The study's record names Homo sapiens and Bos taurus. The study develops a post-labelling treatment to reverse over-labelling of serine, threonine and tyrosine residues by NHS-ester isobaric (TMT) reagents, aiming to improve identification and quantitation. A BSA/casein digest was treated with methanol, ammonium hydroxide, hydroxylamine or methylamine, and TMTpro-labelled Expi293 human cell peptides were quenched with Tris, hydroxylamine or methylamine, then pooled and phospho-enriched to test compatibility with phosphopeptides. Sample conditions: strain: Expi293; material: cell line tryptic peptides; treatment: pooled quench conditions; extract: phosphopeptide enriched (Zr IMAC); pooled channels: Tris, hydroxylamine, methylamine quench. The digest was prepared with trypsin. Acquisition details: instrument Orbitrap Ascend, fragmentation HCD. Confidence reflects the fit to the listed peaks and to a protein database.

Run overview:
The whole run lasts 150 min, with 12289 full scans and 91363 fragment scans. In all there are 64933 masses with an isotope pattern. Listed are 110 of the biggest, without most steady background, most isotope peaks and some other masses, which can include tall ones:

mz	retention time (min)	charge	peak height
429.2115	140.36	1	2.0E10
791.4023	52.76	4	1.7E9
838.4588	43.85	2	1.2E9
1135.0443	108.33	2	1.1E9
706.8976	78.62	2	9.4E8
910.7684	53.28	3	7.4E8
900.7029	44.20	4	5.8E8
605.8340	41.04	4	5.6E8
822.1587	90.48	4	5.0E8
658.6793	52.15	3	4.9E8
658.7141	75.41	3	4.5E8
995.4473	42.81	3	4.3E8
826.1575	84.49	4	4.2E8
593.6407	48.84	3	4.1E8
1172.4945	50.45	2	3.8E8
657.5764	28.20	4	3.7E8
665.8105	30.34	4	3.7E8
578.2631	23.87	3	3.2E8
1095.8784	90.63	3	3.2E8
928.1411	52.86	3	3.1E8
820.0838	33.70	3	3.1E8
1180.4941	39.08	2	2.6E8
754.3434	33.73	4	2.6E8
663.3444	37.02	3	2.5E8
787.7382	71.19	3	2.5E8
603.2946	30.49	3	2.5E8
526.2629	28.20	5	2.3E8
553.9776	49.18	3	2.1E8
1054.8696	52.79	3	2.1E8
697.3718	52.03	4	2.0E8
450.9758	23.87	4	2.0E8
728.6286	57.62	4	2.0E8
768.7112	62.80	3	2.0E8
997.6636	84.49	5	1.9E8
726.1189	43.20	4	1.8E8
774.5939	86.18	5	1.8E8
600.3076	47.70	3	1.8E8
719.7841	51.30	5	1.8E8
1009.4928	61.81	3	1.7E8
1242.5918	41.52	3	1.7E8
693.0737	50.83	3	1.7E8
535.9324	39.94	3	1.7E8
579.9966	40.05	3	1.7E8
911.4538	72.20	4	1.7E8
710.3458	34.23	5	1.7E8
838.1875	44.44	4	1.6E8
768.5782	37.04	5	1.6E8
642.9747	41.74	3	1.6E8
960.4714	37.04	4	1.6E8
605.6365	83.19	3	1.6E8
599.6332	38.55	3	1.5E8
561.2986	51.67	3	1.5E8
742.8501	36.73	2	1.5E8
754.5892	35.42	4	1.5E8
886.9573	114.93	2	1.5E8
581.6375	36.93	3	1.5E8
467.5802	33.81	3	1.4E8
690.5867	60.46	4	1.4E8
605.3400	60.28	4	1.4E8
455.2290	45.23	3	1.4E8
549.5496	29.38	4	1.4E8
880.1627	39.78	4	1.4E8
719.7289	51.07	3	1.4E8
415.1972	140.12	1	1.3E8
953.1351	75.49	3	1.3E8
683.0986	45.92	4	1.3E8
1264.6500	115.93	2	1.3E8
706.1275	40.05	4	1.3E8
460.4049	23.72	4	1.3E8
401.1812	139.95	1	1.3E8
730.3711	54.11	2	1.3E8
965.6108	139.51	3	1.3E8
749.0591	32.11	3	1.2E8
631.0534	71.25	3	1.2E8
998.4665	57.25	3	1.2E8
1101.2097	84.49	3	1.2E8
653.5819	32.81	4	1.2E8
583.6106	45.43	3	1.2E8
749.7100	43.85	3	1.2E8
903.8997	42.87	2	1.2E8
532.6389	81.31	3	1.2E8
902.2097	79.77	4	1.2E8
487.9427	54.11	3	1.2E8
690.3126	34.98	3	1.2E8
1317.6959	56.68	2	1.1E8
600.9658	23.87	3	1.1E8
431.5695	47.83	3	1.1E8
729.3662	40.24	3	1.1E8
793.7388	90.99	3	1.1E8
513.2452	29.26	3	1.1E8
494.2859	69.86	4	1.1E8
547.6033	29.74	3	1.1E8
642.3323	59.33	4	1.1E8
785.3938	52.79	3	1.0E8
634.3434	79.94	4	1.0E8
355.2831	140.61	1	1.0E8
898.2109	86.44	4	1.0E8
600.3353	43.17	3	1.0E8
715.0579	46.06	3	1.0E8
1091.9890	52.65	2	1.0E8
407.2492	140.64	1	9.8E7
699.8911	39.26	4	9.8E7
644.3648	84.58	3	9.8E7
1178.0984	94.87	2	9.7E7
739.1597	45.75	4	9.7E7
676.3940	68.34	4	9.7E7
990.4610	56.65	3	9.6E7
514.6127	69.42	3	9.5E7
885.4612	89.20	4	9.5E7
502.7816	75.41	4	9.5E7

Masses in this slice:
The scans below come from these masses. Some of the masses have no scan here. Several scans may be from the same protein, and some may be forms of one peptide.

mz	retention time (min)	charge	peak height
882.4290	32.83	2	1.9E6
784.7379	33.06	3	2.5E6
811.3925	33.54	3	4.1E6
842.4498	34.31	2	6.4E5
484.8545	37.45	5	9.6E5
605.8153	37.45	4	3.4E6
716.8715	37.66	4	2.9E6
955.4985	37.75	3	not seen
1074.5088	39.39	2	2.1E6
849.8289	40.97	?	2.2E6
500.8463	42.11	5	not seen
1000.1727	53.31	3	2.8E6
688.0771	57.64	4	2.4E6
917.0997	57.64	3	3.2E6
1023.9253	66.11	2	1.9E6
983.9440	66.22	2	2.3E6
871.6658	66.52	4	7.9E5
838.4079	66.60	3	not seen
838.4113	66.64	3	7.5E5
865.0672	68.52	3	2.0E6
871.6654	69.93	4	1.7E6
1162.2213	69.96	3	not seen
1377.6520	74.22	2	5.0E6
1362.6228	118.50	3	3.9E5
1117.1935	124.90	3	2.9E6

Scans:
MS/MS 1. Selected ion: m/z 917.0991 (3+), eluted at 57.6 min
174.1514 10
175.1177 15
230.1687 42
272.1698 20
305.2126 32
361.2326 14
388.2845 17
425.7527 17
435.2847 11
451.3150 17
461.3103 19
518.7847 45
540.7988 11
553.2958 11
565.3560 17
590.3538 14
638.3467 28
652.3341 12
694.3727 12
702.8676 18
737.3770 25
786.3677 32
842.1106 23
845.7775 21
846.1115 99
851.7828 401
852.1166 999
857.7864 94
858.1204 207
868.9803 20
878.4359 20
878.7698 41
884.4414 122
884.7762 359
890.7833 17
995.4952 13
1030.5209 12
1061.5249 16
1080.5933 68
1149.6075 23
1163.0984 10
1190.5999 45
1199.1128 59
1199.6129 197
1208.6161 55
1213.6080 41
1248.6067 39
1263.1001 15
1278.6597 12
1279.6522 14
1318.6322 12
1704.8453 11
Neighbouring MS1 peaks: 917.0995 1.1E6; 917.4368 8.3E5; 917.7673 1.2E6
Matches:
1) [+304.2071]-REVLYDS[+79.9663]EGLS[+79.9663]GEERGGK[+304.2071]: very likely
From: Splicing factor, arginine/serine-rich 19 (SCAF1, Q9H7N4)
Peak identities: [(451.32, "y1"), (565.36, "y3"), (361.23, "y4++"), (425.75, "y5++"), (518.78, "y7++"), (461.31, "b1"), (590.35, "b2"), (1080.59, "b6"), (540.80, "b6++"), (553.30, "y8-H3PO4++"), (638.35, "y10-H3PO4++"), (702.87, "y11-H3PO4++"), (786.37, "y12-H3PO4++"), (1149.61, "b7-H3PO4"), (1278.66, "b8-H3PO4"), (884.44, "precursor-H3PO4+++"), (305.21, "intact tag"), (884.78, "precursor-H3PO4+++ M+1"), (1279.65, "b8-H3PO4 M+1")]

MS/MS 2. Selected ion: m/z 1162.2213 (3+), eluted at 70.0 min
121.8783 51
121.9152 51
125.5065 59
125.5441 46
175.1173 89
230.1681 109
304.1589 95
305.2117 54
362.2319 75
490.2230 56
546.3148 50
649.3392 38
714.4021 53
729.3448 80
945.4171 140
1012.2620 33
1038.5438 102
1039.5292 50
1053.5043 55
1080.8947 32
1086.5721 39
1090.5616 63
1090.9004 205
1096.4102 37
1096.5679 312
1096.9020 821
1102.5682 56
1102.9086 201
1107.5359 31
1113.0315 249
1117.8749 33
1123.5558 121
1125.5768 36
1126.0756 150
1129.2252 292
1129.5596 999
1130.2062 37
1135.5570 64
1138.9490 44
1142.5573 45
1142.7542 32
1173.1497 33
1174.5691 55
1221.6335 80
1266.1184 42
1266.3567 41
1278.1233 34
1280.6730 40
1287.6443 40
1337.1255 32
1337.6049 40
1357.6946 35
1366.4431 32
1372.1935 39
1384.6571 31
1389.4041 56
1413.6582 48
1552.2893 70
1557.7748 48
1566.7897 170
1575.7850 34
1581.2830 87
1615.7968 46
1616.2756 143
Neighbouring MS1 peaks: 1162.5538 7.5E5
Matches:
1) [+304.2071]-GPSPAPASS[+79.9663]PK[+304.2071]REVLYDSEGLS[+79.9663]GEER with an M+1 precursor: likely
2) [+304.2071]-GPSPAPAS[+79.9663]SPK[+304.2071]REVLYDSEGLS[+79.9663]GEER with an M+1 precursor: long shot
From: Splicing factor, arginine/serine-rich 19 (SCAF1, Q9H7N4)
Peak identities (first sequence): [(175.12, "y1"), (304.16, "y2"), (490.22, "y4"), (1174.57, "y17++"), (362.23, "b1"), (546.31, "b3"), (714.40, "b5"), (1357.69, "b20++"), (729.34, "y7-H3PO4"), (945.42, "y9-H3PO4"), (1125.58, "y17-H3PO4++"), (1038.54, "b9-H3PO4"), (1129.23, "precursor-H3PO4+++"), (305.21, "intact tag"), (1126.08, "y17-H3PO4++ M+1"), (1129.56, "precursor-H3PO4+++ M+1")]

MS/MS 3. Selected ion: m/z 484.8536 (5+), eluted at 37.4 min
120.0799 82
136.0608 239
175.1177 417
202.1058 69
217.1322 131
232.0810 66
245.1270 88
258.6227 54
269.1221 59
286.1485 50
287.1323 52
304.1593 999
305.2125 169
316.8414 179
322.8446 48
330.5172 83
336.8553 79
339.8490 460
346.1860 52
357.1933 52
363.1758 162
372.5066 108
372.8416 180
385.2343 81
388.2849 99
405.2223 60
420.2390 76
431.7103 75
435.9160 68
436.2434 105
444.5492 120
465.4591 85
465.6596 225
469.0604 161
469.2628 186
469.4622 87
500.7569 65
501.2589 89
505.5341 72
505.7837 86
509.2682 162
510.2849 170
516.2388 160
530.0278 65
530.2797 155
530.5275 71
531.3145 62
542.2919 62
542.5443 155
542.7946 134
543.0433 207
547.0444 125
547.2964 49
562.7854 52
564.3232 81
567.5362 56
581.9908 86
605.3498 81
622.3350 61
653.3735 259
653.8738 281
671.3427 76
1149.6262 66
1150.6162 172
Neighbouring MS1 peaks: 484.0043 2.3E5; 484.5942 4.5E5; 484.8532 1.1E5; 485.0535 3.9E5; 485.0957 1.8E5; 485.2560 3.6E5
Matches:
1) [+304.2071]-DRESRS[+79.9663]PFLK[+304.2071]PDER: very likely
2) [+304.2071]-DRES[+79.9663]RSPFLK[+304.2071]PDER: long shot
From: Splicing factor, arginine/serine-rich 19 (SCAF1, Q9H7N4)
Peak identities (first sequence): [(175.12, "y1"), (304.16, "y2"), (516.24, "y4"), (258.62, "y4++"), (531.31, "y6++"), (653.37, "y8++"), (435.92, "y8+++"), (420.24, "b1"), (316.84, "b5+++"), (372.51, "b6+++"), (286.15, "y2-H2O"), (287.13, "y2-NH3"), (509.27, "b6-H3PO4++"), (120.08, "Imm-F"), (305.21, "intact tag"), (653.87, "y8++ M+1")]

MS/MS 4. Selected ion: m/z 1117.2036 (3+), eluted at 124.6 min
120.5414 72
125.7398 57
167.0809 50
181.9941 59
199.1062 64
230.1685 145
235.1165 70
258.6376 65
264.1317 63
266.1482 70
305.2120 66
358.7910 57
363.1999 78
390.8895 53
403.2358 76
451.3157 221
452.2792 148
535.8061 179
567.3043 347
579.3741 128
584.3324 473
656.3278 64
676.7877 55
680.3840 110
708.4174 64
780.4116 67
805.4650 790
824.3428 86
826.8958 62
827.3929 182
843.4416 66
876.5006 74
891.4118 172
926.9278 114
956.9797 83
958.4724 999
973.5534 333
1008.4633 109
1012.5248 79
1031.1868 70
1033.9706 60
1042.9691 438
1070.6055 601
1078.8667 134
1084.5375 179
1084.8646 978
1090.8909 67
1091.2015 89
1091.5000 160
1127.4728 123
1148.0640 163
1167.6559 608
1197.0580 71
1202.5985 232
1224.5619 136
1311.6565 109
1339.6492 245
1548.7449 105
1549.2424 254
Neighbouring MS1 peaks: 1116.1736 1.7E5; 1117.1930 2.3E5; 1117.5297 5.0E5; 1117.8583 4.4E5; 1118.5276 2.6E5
Matches:
1) [+304.2071]-FDIYDPFHPTDEAYS[+79.9663]PPPAPEQK[+304.2071]: near certain
From: Splicing factor, arginine/serine-rich 19 (SCAF1, Q9H7N4)
Peak identities: [(451.32, "y1"), (579.37, "y2"), (708.42, "y3"), (805.47, "y4"), (403.24, "y4++"), (876.50, "y5"), (973.55, "y6"), (1070.61, "y7"), (535.81, "y7++"), (1167.66, "y8"), (584.33, "y8++"), (452.28, "b1"), (567.30, "b2"), (680.38, "b3"), (843.44, "b4"), (958.47, "b5"), (1202.60, "b7"), (1339.65, "b8"), (826.90, "b11++"), (891.41, "b12++"), (926.93, "b13++"), (1008.46, "b14++"), (956.98, "y15-H3PO4++"), (1042.97, "b15-H3PO4++"), (1091.50, "b16-H3PO4++"), (1311.66, "a8"), (1084.54, "precursor-H3PO4+++"), (199.11, "int. PT"), (235.12, "int. HP"), (266.15, "int. PPA"), (363.20, "int. PPPA"), (305.21, "intact tag")]

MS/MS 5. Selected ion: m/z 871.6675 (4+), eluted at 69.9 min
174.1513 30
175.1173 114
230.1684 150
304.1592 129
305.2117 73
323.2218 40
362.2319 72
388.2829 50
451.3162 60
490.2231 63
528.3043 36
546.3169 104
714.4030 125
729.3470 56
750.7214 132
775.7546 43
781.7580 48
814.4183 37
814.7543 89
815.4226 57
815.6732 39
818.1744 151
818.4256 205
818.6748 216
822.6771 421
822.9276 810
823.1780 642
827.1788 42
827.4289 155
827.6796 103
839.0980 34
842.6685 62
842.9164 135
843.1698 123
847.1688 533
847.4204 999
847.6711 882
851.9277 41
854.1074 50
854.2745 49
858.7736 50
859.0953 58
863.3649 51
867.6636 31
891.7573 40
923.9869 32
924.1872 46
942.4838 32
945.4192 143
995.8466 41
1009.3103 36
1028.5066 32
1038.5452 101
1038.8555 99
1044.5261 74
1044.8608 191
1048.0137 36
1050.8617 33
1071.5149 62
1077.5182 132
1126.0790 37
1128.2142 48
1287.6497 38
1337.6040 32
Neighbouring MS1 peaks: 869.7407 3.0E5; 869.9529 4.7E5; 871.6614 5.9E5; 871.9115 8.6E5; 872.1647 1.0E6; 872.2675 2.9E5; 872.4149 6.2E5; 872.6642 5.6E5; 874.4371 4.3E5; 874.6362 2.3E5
Matches:
1) [+304.2071]-GPSPAPASS[+79.9663]PK[+304.2071]REVLYDSEGLS[+79.9663]GEER: toss-up
2) [+304.2071]-GPSPAPAS[+79.9663]SPK[+304.2071]REVLYDSEGLS[+79.9663]GEER: long shot
3) [+304.2071]-GPSPAPASSPK[+304.2071]REVLY[+79.9663]DSEGLS[+79.9663]GEER: long shot
From: Splicing factor, arginine/serine-rich 19 (SCAF1, Q9H7N4)
Peak identities (first sequence): [(175.12, "y1"), (304.16, "y2"), (490.22, "y4"), (362.23, "b1"), (546.32, "b3"), (714.40, "b5"), (814.42, "b17+++"), (729.35, "y7-H3PO4"), (945.42, "y9-H3PO4"), (528.30, "b3-H2O"), (1038.55, "b9-H3PO4"), (847.17, "precursor-H3PO4++++"), (305.21, "intact tag"), (814.75, "b17+++ M+1"), (847.42, "precursor-H3PO4++++ M+1"), (847.67, "precursor-H3PO4++++ M+2")]

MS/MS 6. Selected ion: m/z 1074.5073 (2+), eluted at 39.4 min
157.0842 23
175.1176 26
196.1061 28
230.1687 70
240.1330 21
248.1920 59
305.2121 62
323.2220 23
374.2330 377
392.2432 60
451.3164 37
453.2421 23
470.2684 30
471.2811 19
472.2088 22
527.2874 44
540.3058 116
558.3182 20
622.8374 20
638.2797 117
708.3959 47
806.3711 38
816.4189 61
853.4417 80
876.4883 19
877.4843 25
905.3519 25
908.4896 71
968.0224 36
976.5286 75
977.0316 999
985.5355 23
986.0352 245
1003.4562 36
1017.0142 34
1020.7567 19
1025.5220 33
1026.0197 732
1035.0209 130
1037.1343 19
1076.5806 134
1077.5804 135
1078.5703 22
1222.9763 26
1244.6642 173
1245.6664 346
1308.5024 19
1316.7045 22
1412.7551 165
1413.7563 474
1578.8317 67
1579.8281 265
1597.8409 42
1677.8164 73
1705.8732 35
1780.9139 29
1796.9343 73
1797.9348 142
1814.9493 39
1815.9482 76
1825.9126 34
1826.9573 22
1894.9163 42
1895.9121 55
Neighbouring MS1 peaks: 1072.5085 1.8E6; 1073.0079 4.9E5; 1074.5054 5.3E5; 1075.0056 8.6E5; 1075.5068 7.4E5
Matches:
1) [+304.2071]-S[+79.9663]PS[+79.9663]PAPAPAPAAAAGPPTR: near certain
From: Splicing factor, arginine/serine-rich 19 (SCAF1, Q9H7N4)
Peak identities: [(175.12, "y1"), (470.27, "y4"), (527.29, "y5"), (908.49, "y10"), (1076.58, "y12"), (1244.66, "y14"), (622.84, "y14++"), (1412.76, "y16"), (472.21, "b1"), (453.24, "y4-NH3"), (1578.83, "y18-H3PO4"), (471.28, "b2-H3PO4"), (638.28, "b3-H3PO4"), (806.37, "b5-H3PO4"), (1677.82, "b16-H3PO4"), (1025.52, "precursor-H3PO4++"), (305.21, "intact tag"), (1077.58, "y12 M+1")]

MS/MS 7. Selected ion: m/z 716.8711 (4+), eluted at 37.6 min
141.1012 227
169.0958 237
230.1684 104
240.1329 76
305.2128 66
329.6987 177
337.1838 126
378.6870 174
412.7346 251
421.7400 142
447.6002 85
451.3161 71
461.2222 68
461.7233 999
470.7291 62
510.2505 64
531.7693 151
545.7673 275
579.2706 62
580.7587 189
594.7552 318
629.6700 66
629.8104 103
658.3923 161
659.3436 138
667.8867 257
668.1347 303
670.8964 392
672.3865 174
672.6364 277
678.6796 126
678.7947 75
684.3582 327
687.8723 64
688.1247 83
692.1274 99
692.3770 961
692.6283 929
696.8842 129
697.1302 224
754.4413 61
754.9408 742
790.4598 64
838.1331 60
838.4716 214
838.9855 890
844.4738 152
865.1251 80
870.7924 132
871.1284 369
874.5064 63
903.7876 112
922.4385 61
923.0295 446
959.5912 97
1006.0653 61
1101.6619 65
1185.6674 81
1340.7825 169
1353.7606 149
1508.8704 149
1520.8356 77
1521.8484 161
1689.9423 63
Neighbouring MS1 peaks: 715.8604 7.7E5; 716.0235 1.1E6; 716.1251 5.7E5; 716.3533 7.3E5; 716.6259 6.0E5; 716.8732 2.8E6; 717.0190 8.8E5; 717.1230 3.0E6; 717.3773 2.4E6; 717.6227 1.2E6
Matches:
1) [+304.2071]-QRS[+79.9663]PS[+79.9663]PAPAPAPAAAAGPPTRK[+304.2071]: very likely
From: Splicing factor, arginine/serine-rich 19 (SCAF1, Q9H7N4)
Peak identities: [(451.32, "y1"), (959.59, "y6"), (1101.66, "y8"), (1340.78, "y11"), (670.90, "y11++"), (447.60, "y11+++"), (1508.87, "y13"), (754.94, "y13++"), (790.46, "y14++"), (838.99, "y15++"), (874.51, "y16++"), (923.03, "y17++"), (378.69, "b3++"), (594.76, "b7++"), (678.79, "b9++"), (1006.07, "y19-H3PO4++"), (658.39, "b3-H3PO4"), (329.70, "b3-H3PO4++"), (922.44, "b5-H3PO4"), (461.72, "b5-H3PO4++"), (510.25, "b6-H3PO4++"), (545.77, "b7-H3PO4++"), (629.81, "b9-H3PO4++"), (692.38, "precursor-H3PO4++++"), (141.10, "int. PA-CO"), (169.10, "int. PA"), (240.13, "int. APA"), (337.18, "int. PAPA"), (305.21, "intact tag"), (692.63, "precursor-H3PO4++++ M+1")]

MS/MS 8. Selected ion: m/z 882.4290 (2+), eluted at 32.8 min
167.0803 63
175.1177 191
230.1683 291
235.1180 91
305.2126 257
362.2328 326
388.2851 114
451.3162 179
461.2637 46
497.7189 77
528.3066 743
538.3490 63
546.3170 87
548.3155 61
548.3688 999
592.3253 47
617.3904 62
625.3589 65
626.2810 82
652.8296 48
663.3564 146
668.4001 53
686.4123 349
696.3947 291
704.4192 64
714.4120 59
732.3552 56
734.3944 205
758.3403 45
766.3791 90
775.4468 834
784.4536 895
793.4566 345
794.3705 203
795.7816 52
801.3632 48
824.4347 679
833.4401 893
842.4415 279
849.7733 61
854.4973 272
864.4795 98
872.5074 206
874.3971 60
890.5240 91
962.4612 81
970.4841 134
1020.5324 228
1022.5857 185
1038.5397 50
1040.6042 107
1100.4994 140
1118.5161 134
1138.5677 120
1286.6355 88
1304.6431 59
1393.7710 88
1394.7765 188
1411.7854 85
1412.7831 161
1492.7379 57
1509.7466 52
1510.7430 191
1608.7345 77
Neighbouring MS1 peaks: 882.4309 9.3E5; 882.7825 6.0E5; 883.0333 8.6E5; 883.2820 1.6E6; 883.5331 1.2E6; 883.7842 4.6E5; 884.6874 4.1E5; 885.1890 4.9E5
Matches:
1) [+304.2071]-GPS[+79.9663]PAPASS[+79.9663]PK[+304.2071]: very likely
From: Splicing factor, arginine/serine-rich 19 (SCAF1, Q9H7N4)
Peak identities: [(451.32, "y1"), (548.37, "y2"), (970.48, "y6"), (1138.57, "y8"), (362.23, "b1"), (626.28, "b3"), (794.37, "b5"), (962.46, "b7"), (617.39, "y3-H3PO4"), (704.42, "y4-H3PO4"), (872.51, "y6-H3PO4"), (1040.60, "y8-H3PO4"), (1304.64, "y10-H3PO4"), (652.83, "y10-H3PO4++"), (528.31, "b3-H3PO4"), (625.36, "b4-H3PO4"), (696.39, "b5-H3PO4"), (864.48, "b7-H3PO4"), (1118.52, "b9-H3PO4"), (766.38, "a5"), (833.44, "precursor-H3PO4++"), (305.21, "intact tag")]

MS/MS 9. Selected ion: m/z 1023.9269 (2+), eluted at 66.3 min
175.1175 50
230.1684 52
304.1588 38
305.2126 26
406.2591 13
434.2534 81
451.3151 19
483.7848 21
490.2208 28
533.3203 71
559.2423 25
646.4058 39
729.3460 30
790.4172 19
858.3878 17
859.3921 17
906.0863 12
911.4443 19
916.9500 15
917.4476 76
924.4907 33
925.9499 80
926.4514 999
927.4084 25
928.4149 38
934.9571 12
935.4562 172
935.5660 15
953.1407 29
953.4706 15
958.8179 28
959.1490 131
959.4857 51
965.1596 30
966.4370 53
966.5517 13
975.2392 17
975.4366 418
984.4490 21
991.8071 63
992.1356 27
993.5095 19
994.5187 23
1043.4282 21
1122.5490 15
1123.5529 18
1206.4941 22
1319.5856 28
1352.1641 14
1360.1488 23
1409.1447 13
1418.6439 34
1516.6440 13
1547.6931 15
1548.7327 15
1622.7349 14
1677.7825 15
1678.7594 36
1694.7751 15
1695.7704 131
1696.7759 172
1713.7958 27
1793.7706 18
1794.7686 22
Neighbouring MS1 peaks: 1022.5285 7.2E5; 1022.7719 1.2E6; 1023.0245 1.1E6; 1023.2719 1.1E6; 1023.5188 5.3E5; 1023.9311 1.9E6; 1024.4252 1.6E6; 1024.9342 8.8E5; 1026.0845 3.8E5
Matches:
1) [+304.2071]-EVLYDS[+79.9663]EGLS[+79.9663]GEER: very likely
From: Splicing factor, arginine/serine-rich 19 (SCAF1, Q9H7N4)
Peak identities: [(175.12, "y1"), (304.16, "y2"), (490.22, "y4"), (434.25, "b1"), (533.32, "b2"), (646.41, "b3"), (924.49, "b5"), (559.24, "y5-H3PO4"), (729.35, "y7-H3PO4"), (858.39, "y8-H3PO4"), (993.51, "b6-H3PO4"), (1122.55, "b7-H3PO4"), (406.26, "a1"), (305.21, "intact tag"), (859.39, "y8-H3PO4 M+1"), (994.52, "b6-H3PO4 M+1"), (1123.55, "b7-H3PO4 M+1")]

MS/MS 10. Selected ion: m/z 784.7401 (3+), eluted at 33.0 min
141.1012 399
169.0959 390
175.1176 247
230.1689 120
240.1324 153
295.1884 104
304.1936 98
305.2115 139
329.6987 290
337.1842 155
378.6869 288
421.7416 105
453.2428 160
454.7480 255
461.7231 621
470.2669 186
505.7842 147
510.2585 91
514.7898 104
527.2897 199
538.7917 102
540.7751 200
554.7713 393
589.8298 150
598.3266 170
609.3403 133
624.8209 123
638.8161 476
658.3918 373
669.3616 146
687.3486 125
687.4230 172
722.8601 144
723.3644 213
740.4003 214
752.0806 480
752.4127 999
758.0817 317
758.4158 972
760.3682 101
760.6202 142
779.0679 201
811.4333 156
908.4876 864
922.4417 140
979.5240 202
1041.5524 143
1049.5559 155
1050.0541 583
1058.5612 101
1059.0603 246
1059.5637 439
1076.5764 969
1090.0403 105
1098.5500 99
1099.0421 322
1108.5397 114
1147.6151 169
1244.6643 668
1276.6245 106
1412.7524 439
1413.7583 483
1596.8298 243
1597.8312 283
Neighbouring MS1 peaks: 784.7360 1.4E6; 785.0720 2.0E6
Relative to scan 6, the neutral mass is about 204.20 Da heavier. The peaks in common include scan 6's y1, y4, y5, y10, y12, y14 and y16.
Matches:
1) [+304.2071]-QRS[+79.9663]PSPAPAPAPAAAAGPPTR: very likely
2) [+304.2071]-RQS[+79.9663]PSPAPAPAPAAAAGPPTR: long shot
From: Splicing factor, arginine/serine-rich 19 (SCAF1, Q9H7N4)
Peak identities (first sequence): [(175.12, "y1"), (470.27, "y4"), (527.29, "y5"), (598.33, "y6"), (669.36, "y7"), (740.40, "y8"), (811.43, "y9"), (908.49, "y10"), (454.75, "y10++"), (979.52, "y11"), (1076.58, "y12"), (538.79, "y12++"), (1147.62, "y13"), (1244.66, "y14"), (1412.75, "y16"), (1596.83, "y18"), (295.19, "b2++"), (378.69, "b3++"), (1108.54, "b7"), (554.77, "b7++"), (1276.62, "b9"), (638.82, "b9++"), (687.35, "b10++"), (722.86, "b11++"), (453.24, "y4-NH3"), (510.26, "y5-NH3"), (1058.56, "y12-H2O"), (658.39, "b3-H3PO4"), (329.70, "b3-H3PO4++"), (922.44, "b5-H2O"), (421.74, "b5-H3PO4++"), (461.72, "b5-H2O++"), (505.78, "b7-H3PO4++"), (589.83, "b9-H3PO4++"), (752.08, "precursor-H3PO4+++"), (779.07, "precursor-NH3+++"), (141.10, "int. PA-CO"), (169.10, "int. PA"), (240.13, "int. APA"), (337.18, "int. PAPA"), (305.21, "intact tag"), (723.36, "b11++ M+1"), (752.41, "precursor-H3PO4+++ M+1"), (1413.76, "y16 M+1"), (1597.83, "y18 M+1")]

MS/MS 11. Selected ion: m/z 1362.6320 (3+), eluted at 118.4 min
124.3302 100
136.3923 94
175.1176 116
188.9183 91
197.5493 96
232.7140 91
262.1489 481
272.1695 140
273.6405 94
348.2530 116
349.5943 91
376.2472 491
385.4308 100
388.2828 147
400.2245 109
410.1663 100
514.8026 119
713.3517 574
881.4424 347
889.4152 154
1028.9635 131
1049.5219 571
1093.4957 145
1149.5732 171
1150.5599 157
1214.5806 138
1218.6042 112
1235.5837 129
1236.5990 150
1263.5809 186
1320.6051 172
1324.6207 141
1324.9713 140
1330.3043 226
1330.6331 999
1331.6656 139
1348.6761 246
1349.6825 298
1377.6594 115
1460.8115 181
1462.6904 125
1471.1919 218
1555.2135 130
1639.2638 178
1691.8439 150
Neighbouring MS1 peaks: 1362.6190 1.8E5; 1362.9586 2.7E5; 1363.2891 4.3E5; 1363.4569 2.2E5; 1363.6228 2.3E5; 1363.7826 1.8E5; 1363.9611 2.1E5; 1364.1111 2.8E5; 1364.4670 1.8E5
Matches:
1) [+304.2071]-APEGDDFLSLHAES[+79.9663]DGEGALQVDLGEPAPAPPAADSR: very likely
From: Splicing factor, arginine/serine-rich 19 (SCAF1, Q9H7N4)
Peak identities: [(175.12, "y1"), (262.15, "y2"), (713.35, "y7"), (881.44, "y9"), (1049.52, "y11"), (1235.58, "y13"), (1348.68, "y14"), (376.25, "b1"), (889.42, "b6"), (1149.57, "b8"), (1236.60, "b9"), (1349.68, "b10"), (1331.67, "b10-H2O"), (1028.96, "b17-H3PO4++"), (1320.61, "b23-H3PO4++"), (348.25, "a1")]

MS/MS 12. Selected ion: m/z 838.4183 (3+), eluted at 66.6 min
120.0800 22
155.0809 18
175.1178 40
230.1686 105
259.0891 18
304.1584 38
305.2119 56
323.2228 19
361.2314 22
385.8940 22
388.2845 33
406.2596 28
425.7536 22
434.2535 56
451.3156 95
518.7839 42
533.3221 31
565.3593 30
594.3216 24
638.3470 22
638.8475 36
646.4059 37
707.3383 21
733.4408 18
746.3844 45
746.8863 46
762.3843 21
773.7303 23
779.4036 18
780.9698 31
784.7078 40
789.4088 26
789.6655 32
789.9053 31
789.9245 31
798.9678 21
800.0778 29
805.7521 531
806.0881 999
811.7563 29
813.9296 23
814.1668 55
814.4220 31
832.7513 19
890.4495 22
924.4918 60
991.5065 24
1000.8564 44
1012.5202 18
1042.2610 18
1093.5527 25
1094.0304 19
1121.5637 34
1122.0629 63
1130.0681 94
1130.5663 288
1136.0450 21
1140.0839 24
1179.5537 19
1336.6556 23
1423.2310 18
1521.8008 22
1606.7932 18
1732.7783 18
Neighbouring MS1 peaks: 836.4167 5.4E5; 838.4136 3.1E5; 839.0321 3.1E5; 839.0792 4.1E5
Relative to scan 1, this peptide measures about 236.04 Da lighter. Recurring here: that scan's y1, y3, y4++, y5++ and y7++.
Matches:
1) [+304.2071]-EVLYDSEGLS[+79.9663]GEERGGK[+304.2071]: very likely
2) [+304.2071]-EVLYDS[+79.9663]EGLSGEERGGK[+304.2071]: long shot
From: Splicing factor, arginine/serine-rich 19 (SCAF1, Q9H7N4)
Peak identities (first sequence): [(451.32, "y1"), (565.36, "y3"), (361.23, "y4++"), (425.75, "y5++"), (518.78, "y7++"), (434.25, "b1"), (533.32, "b2"), (646.41, "b3"), (924.49, "b5"), (638.35, "y10-H3PO4++"), (746.38, "y12-H3PO4++"), (1606.79, "y13-H3PO4"), (991.51, "y16-H3PO4++"), (406.26, "a1"), (805.75, "precursor-H3PO4+++"), (305.21, "intact tag"), (746.89, "y12-H3PO4++ M+1"), (806.09, "precursor-H3PO4+++ M+1")]

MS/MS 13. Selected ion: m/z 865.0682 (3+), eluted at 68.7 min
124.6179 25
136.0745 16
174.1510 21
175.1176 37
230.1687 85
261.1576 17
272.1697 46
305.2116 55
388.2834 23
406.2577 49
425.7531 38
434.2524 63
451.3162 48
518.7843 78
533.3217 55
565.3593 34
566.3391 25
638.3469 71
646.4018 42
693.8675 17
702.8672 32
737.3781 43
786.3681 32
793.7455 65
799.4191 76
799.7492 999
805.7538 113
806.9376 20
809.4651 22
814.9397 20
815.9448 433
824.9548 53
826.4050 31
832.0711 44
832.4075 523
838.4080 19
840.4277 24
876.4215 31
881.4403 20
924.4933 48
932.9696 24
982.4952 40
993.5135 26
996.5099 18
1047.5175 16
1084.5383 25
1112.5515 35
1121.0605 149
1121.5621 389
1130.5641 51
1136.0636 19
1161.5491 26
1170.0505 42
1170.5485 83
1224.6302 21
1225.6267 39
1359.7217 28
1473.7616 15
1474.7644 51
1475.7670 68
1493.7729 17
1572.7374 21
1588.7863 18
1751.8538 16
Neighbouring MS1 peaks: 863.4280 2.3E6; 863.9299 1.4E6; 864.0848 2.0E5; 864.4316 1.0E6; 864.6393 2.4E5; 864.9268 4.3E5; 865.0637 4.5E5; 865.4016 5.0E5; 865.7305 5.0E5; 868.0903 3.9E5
Against scan 12, this peptide measures about 79.95 Da heavier. The peaks in common include scan 12's b1, b2, b3, b5, y1, y3, y5++ and y7++.
Matches:
1) [+304.2071]-EVLYDS[+79.9663]EGLS[+79.9663]GEERGGK[+304.2071]: near certain
From: Splicing factor, arginine/serine-rich 19 (SCAF1, Q9H7N4)
Peak identities: [(451.32, "y1"), (565.36, "y3"), (425.75, "y5++"), (518.78, "y7++"), (434.25, "b1"), (533.32, "b2"), (646.40, "b3"), (809.47, "b4"), (924.49, "b5"), (638.35, "y10-H3PO4++"), (702.87, "y11-H3PO4++"), (786.37, "y12-H3PO4++"), (993.51, "b6-H3PO4"), (406.26, "a1"), (832.41, "precursor-H3PO4+++"), (136.07, "Imm-Y"), (305.21, "intact tag")]

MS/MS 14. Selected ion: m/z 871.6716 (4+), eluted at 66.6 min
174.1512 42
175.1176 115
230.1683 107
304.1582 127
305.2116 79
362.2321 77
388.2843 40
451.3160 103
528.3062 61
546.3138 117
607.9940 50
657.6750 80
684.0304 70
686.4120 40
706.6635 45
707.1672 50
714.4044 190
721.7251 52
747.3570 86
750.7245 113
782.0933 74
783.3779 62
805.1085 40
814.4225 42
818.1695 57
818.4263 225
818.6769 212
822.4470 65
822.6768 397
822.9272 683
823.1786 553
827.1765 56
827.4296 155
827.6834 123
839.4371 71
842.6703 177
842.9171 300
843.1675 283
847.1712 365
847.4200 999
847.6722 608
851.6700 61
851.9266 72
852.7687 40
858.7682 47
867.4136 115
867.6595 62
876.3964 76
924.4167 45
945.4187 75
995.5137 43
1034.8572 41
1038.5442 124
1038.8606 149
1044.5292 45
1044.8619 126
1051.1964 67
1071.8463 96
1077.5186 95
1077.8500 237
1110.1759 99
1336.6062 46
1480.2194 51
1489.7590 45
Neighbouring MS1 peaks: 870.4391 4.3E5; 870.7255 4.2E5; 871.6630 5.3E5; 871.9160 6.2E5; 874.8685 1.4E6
Matches:
1) [+304.2071]-GPSPAPASS[+79.9663]PK[+304.2071]REVLYDS[+79.9663]EGLSGEER: toss-up
2) [+304.2071]-GPSPAPAS[+79.9663]SPK[+304.2071]REVLYDS[+79.9663]EGLSGEER: long shot
From: Splicing factor, arginine/serine-rich 19 (SCAF1, Q9H7N4), if the peptide is right
Peak identities (first sequence): [(175.12, "y1"), (304.16, "y2"), (747.36, "y7"), (876.40, "y8"), (783.38, "y17+++"), (362.23, "b1"), (546.31, "b3"), (714.40, "b5"), (607.99, "b12+++"), (684.03, "b14+++"), (721.73, "b15+++"), (814.42, "b17+++"), (945.42, "y9-H3PO4"), (528.31, "b3-H2O"), (1038.54, "b9-H3PO4"), (686.41, "a5"), (847.17, "precursor-H3PO4++++"), (867.41, "precursor-NH3++++"), (305.21, "intact tag"), (847.42, "precursor-H3PO4++++ M+1"), (847.67, "precursor-H3PO4++++ M+2"), (867.66, "precursor-NH3++++ M+1")]

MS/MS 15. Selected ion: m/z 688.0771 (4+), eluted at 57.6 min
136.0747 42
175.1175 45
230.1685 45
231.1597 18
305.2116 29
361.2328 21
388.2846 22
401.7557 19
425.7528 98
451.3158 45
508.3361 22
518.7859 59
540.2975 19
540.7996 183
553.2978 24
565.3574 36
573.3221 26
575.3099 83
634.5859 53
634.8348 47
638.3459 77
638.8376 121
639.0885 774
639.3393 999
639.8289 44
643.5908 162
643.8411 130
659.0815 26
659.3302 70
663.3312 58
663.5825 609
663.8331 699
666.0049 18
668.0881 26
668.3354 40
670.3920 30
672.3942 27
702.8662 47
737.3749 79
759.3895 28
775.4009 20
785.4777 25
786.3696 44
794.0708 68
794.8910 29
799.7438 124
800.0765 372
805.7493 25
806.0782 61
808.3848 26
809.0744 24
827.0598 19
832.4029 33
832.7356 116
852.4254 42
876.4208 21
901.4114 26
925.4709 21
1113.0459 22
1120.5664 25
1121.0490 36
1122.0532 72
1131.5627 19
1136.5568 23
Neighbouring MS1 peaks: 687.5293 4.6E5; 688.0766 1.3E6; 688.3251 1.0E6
The same neutral mass as scan 1, at another charge and at about the same time. Shared peaks include scan 1's b6++, y1, y3, y4++, y5++ and y7++.
Matches:
1) [+304.2071]-REVLYDS[+79.9663]EGLS[+79.9663]GEERGGK[+304.2071]: near certain
From: Splicing factor, arginine/serine-rich 19 (SCAF1, Q9H7N4)
Peak identities: [(451.32, "y1"), (508.34, "y2"), (565.36, "y3"), (361.23, "y4++"), (425.75, "y5++"), (518.79, "y7++"), (231.16, "b1++"), (401.76, "b4++"), (540.80, "b6++"), (553.30, "y8-H3PO4++"), (638.35, "y10-H3PO4++"), (702.87, "y11-H3PO4++"), (786.37, "y12-H3PO4++"), (573.32, "b2-NH3"), (672.39, "b3-NH3"), (785.48, "b4-NH3"), (575.31, "b7-H3PO4++"), (639.83, "b8-H3PO4++"), (668.34, "b9-H3PO4++"), (808.38, "b11-H3PO4++"), (901.41, "b13-H3PO4++"), (663.58, "precursor-H3PO4++++"), (136.07, "Imm-Y"), (305.21, "intact tag"), (663.83, "precursor-H3PO4++++ M+1")]

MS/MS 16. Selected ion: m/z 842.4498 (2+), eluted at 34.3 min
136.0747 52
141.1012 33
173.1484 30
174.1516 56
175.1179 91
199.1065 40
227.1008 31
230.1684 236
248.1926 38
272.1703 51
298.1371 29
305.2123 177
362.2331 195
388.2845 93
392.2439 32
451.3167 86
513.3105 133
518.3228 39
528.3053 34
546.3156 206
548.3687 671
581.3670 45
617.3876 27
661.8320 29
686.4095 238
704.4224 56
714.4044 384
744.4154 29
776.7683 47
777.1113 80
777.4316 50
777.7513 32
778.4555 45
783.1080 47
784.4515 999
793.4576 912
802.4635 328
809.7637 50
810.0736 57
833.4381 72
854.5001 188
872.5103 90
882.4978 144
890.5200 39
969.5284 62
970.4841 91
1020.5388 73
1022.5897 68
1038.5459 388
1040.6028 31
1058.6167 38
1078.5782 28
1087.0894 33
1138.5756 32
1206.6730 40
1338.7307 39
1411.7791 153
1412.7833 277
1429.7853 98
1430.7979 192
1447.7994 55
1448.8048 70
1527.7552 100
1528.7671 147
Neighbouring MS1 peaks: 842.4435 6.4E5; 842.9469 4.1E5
Compared with scan 8, the neutral mass is about 79.96 Da lighter. The peaks in common include that scan's b1, y1, y2, y6 and y8. Moved by the same mass: scan 8's b3 to 546.32, b5 to 714.40, b7 to 882.50.
Matches:
1) [+304.2071]-GPSPAPASS[+79.9663]PK[+304.2071]: near certain
From: Splicing factor, arginine/serine-rich 19 (SCAF1, Q9H7N4)
Peak identities: [(451.32, "y1"), (548.37, "y2"), (970.48, "y6"), (1138.58, "y8"), (661.83, "y10++"), (362.23, "b1"), (546.32, "b3"), (714.40, "b5"), (882.50, "b7"), (969.53, "b8"), (617.39, "y3-H3PO4"), (704.42, "y4-H3PO4"), (872.51, "y6-H3PO4"), (1040.60, "y8-H3PO4"), (528.31, "b3-H2O"), (1038.55, "b9-H3PO4"), (518.32, "a3"), (686.41, "a5"), (854.50, "a7"), (793.46, "precursor-H3PO4++"), (833.44, "precursor-H2O++"), (305.21, "intact tag")]

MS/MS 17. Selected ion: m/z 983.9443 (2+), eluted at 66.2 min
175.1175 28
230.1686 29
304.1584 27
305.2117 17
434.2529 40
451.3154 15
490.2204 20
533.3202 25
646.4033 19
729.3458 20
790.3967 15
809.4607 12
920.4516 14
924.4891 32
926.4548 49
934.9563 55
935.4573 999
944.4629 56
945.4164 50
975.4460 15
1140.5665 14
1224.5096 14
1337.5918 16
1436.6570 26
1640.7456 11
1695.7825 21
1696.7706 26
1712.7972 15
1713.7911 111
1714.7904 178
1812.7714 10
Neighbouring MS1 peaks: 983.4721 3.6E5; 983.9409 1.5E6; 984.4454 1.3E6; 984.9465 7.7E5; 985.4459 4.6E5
Against scan 9, this peptide measures about 79.97 Da lighter. Shared peaks include scan 9's b1, b2, b3, b5, y1, y2 and y4.
Matches:
1) [+304.2071]-EVLYDSEGLS[+79.9663]GEER: near certain
From: Splicing factor, arginine/serine-rich 19 (SCAF1, Q9H7N4)
Peak identities: [(175.12, "y1"), (304.16, "y2"), (490.22, "y4"), (434.25, "b1"), (533.32, "b2"), (646.40, "b3"), (809.46, "b4"), (924.49, "b5"), (1140.57, "b7"), (729.35, "y7-H3PO4"), (945.42, "y9-H3PO4"), (934.96, "precursor-H3PO4++"), (305.21, "intact tag")]

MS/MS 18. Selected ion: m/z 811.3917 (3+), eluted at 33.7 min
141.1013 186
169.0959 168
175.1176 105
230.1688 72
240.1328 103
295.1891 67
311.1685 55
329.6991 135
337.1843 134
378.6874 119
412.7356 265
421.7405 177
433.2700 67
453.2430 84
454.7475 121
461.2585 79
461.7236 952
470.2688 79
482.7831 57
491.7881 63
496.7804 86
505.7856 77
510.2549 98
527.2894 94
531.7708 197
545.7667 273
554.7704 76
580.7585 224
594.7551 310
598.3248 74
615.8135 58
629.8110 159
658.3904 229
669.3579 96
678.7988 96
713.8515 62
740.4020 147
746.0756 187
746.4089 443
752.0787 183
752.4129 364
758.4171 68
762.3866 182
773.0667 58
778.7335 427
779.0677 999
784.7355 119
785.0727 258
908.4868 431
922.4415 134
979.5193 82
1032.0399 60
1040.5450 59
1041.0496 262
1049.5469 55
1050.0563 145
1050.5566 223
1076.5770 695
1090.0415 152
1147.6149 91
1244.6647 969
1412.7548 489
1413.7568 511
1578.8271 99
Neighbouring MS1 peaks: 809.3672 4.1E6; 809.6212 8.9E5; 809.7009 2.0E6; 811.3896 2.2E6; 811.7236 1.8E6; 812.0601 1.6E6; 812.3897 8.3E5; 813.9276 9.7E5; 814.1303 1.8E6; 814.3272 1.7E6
Against scan 10, this peptide measures about 79.95 Da heavier. Recurring here: that scan's y8, y10, y10++, y11, y12, y13, y14 and y16. Moved by the same mass, divided by the ion's charge: scan 10's b7++ to 594.76, b9++ to 678.80.
Matches:
1) [+304.2071]-QRS[+79.9663]PS[+79.9663]PAPAPAPAAAAGPPTR: near certain
From: Splicing factor, arginine/serine-rich 19 (SCAF1, Q9H7N4)
Peak identities: [(175.12, "y1"), (470.27, "y4"), (527.29, "y5"), (598.32, "y6"), (669.36, "y7"), (740.40, "y8"), (908.49, "y10"), (454.75, "y10++"), (979.52, "y11"), (1076.58, "y12"), (1147.61, "y13"), (1244.66, "y14"), (1412.75, "y16"), (433.27, "b1"), (295.19, "b2++"), (378.69, "b3++"), (594.76, "b7++"), (678.80, "b9++"), (453.24, "y4-NH3"), (1578.83, "y18-H3PO4"), (658.39, "b3-H3PO4"), (329.70, "b3-H3PO4++"), (922.44, "b5-H3PO4"), (461.72, "b5-H3PO4++"), (510.25, "b6-H3PO4++"), (545.77, "b7-H3PO4++"), (629.81, "b9-H3PO4++"), (713.85, "b11-H3PO4++"), (762.39, "b12-H3PO4++"), (778.73, "precursor-H3PO4+++"), (141.10, "int. PA-CO"), (169.10, "int. PA"), (240.13, "int. APA"), (311.17, "int. APAA"), (337.18, "int. PAPA"), (779.07, "precursor-H3PO4+++ M+1"), (1413.76, "y16 M+1")]

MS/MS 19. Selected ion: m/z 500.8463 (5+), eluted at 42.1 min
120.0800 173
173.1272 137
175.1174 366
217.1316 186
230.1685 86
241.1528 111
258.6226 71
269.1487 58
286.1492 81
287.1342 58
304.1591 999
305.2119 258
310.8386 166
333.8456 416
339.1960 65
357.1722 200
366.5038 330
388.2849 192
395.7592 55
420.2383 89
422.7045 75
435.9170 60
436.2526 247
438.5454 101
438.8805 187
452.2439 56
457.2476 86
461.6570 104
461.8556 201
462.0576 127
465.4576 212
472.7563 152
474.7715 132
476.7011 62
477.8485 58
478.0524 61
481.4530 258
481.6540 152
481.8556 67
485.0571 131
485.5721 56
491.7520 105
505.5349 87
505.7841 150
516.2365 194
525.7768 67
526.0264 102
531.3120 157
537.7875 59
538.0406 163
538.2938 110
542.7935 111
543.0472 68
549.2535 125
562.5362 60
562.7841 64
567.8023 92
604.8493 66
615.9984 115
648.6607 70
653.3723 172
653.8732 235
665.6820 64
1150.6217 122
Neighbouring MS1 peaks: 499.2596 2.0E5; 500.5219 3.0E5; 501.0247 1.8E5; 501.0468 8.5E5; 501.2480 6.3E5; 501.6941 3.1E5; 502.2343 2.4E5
Relative to scan 3, this peptide measures about 79.96 Da heavier. The peaks in common include that scan's b1, y1, y2, y4, y4++, y6++, y8++ and y8+++.
Matches:
1) [+304.2071]-DRES[+79.9663]RS[+79.9663]PFLK[+304.2071]PDER: near certain
From: Splicing factor, arginine/serine-rich 19 (SCAF1, Q9H7N4)
Peak identities: [(175.12, "y1"), (304.16, "y2"), (516.24, "y4"), (258.62, "y4++"), (474.77, "y5++"), (531.31, "y6++"), (604.85, "y7++"), (653.37, "y8++"), (435.92, "y8+++"), (420.24, "b1"), (286.15, "y2-H2O"), (287.13, "y2-NH3"), (549.25, "b6-H3PO4++"), (120.08, "Imm-F"), (305.21, "intact tag"), (653.87, "y8++ M+1")]

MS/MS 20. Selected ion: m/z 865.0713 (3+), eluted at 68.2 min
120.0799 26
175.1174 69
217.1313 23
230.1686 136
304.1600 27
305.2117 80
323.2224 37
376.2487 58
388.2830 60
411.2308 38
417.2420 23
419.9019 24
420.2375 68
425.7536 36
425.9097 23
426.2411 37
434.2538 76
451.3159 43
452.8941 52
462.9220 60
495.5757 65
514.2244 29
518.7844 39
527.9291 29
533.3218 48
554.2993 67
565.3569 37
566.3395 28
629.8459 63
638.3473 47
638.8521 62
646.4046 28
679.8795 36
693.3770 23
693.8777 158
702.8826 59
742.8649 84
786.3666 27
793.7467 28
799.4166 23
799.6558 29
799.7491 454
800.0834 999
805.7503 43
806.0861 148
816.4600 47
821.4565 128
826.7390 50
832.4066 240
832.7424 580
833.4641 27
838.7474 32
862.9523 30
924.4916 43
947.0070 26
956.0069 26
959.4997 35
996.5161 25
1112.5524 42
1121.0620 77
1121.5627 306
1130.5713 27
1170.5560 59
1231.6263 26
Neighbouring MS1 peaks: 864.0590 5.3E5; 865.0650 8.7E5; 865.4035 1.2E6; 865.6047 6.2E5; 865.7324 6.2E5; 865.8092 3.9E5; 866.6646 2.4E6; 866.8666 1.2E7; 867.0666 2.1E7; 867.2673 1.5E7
Same precursor as scan 13 and at about the same time. Recurring here: that scan's b1, b2, b3, b5, y1, y3, y5++ and y7++.
Matches:
1) [+304.2071]-EVLYDS[+79.9663]EGLS[+79.9663]GEERGGK[+304.2071]: near certain
From: Splicing factor, arginine/serine-rich 19 (SCAF1, Q9H7N4)
Peak identities: [(451.32, "y1"), (565.36, "y3"), (425.75, "y5++"), (518.78, "y7++"), (434.25, "b1"), (533.32, "b2"), (646.40, "b3"), (924.49, "b5"), (417.24, "y5-NH3++"), (638.35, "y10-H3PO4++"), (786.37, "y12-H3PO4++"), (832.41, "precursor-H3PO4+++"), (305.21, "intact tag"), (638.85, "y10-H3PO4++ M+1"), (832.74, "precursor-H3PO4+++ M+1")]

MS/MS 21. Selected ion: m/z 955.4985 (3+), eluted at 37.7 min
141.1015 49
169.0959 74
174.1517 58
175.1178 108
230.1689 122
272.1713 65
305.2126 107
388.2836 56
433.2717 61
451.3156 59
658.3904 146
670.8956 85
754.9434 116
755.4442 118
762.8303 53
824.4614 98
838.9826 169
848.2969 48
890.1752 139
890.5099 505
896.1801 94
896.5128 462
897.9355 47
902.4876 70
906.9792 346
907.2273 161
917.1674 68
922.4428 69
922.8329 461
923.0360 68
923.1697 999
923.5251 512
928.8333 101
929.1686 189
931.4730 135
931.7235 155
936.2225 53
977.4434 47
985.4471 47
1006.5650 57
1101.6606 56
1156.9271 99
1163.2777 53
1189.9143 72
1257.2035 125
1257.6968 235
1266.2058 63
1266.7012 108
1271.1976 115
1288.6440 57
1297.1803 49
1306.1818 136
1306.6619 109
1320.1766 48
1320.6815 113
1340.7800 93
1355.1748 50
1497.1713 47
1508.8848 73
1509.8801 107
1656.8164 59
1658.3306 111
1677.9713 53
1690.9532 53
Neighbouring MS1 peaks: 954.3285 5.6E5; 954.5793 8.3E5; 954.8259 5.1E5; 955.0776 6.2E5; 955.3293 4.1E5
Same neutral mass as scan 7, in a different charge state and at about the same time. Shared peaks include scan 7's y1, y8, y11, y11++, y13, y13++, y15++ and y17++.
Matches:
1) [+304.2071]-QRS[+79.9663]PS[+79.9663]PAPAPAPAAAAGPPTRK[+304.2071]: very likely
From: Splicing factor, arginine/serine-rich 19 (SCAF1, Q9H7N4)
Peak identities: [(451.32, "y1"), (1101.66, "y8"), (1340.78, "y11"), (670.90, "y11++"), (1508.88, "y13"), (754.94, "y13++"), (838.98, "y15++"), (923.04, "y17++"), (433.27, "b1"), (762.83, "b11++"), (658.39, "b3-H3PO4"), (755.44, "b4-H3PO4"), (922.44, "b5-H3PO4"), (922.83, "precursor-H3PO4+++"), (305.21, "intact tag"), (923.17, "precursor-H3PO4+++ M+1"), (1509.88, "y13 M+1")]

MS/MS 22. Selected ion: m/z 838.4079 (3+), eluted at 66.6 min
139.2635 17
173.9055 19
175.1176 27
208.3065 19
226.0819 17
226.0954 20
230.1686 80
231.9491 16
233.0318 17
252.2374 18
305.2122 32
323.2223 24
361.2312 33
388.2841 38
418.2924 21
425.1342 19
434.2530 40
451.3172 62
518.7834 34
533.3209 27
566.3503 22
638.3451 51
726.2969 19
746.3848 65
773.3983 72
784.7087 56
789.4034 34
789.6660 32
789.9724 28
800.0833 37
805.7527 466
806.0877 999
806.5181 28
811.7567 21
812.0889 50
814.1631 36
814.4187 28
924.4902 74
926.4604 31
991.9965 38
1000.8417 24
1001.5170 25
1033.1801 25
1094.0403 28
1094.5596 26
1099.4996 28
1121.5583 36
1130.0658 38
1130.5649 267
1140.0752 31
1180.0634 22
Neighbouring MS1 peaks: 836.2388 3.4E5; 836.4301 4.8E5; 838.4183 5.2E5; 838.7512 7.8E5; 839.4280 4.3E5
The same precursor as scan 12 and at about the same time. The peaks in common include scan 12's b1, b2, b5, y1, y4++ and y7++.
Matches:
1) [+304.2071]-EVLYDSEGLS[+79.9663]GEERGGK[+304.2071]: likely
2) [+304.2071]-EVLYDS[+79.9663]EGLSGEERGGK[+304.2071]: long shot
From: Splicing factor, arginine/serine-rich 19 (SCAF1, Q9H7N4)
Peak identities (first sequence): [(451.32, "y1"), (361.23, "y4++"), (518.78, "y7++"), (434.25, "b1"), (533.32, "b2"), (924.49, "b5"), (638.35, "y10-H3PO4++"), (746.38, "y12-H3PO4++"), (805.75, "precursor-H3PO4+++"), (305.21, "intact tag"), (806.09, "precursor-H3PO4+++ M+1")]

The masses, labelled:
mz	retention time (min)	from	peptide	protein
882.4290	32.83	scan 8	[+304.2071]-GPS[+79.9663]PAPASS[+79.9663]PK[+304.2071]	SCAF1
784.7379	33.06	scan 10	[+304.2071]-QRS[+79.9663]PSPAPAPAPAAAAGPPTR	SCAF1
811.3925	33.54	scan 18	[+304.2071]-QRS[+79.9663]PS[+79.9663]PAPAPAPAAAAGPPTR	SCAF1
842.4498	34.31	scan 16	[+304.2071]-GPSPAPASS[+79.9663]PK[+304.2071]	SCAF1
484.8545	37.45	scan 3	[+304.2071]-DRESRS[+79.9663]PFLK[+304.2071]PDER (site uncertain)	SCAF1
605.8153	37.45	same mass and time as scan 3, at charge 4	[+304.2071]-DRESRS[+79.9663]PFLK[+304.2071]PDER (site uncertain)	SCAF1
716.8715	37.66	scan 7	[+304.2071]-QRS[+79.9663]PS[+79.9663]PAPAPAPAAAAGPPTRK[+304.2071]	SCAF1
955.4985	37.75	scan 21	[+304.2071]-QRS[+79.9663]PS[+79.9663]PAPAPAPAAAAGPPTRK[+304.2071]	SCAF1
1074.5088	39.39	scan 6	[+304.2071]-S[+79.9663]PS[+79.9663]PAPAPAPAAAAGPPTR	SCAF1
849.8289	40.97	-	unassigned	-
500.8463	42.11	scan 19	[+304.2071]-DRES[+79.9663]RS[+79.9663]PFLK[+304.2071]PDER	SCAF1
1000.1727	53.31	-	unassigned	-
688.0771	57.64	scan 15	[+304.2071]-REVLYDS[+79.9663]EGLS[+79.9663]GEERGGK[+304.2071]	SCAF1
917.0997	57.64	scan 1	[+304.2071]-REVLYDS[+79.9663]EGLS[+79.9663]GEERGGK[+304.2071]	SCAF1
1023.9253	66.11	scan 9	[+304.2071]-EVLYDS[+79.9663]EGLS[+79.9663]GEER	SCAF1
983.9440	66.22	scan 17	[+304.2071]-EVLYDSEGLS[+79.9663]GEER	SCAF1
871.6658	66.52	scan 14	[+304.2071]-GPSPAPASS[+79.9663]PK[+304.2071]REVLYDS[+79.9663]EGLSGEER (uncertain)	SCAF1, if the peptide is right
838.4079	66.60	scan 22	[+304.2071]-EVLYDSEGLS[+79.9663]GEERGGK[+304.2071] (site uncertain)	SCAF1
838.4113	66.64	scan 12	[+304.2071]-EVLYDSEGLS[+79.9663]GEERGGK[+304.2071] (site uncertain)	SCAF1
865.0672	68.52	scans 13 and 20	[+304.2071]-EVLYDS[+79.9663]EGLS[+79.9663]GEERGGK[+304.2071]	SCAF1
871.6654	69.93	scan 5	[+304.2071]-GPSPAPASS[+79.9663]PK[+304.2071]REVLYDSEGLS[+79.9663]GEER (site uncertain)	SCAF1
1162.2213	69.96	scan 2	[+304.2071]-GPSPAPASS[+79.9663]PK[+304.2071]REVLYDSEGLS[+79.9663]GEER with an M+1 precursor (site uncertain)	SCAF1
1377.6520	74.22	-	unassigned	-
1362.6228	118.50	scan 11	[+304.2071]-APEGDDFLSLHAES[+79.9663]DGEGALQVDLGEPAPAPPAADSR	SCAF1
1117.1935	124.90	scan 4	[+304.2071]-FDIYDPFHPTDEAYS[+79.9663]PPPAPEQK[+304.2071]	SCAF1

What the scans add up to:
- Scans 1, 2, 3, 4, 5, 6, 7, 8, 9, 10, 11, 12, 13, 15, 16, 17, 18, 19, 20, 21 and 22: 11 peptides of Splicing factor, arginine/serine-rich 19 (SCAF1, Q9H7N4). These scans cover residues 225-247, 440-476, 496-517, 717-745 and 869-882 of its 1312 residues. Scan 14 may belong here too.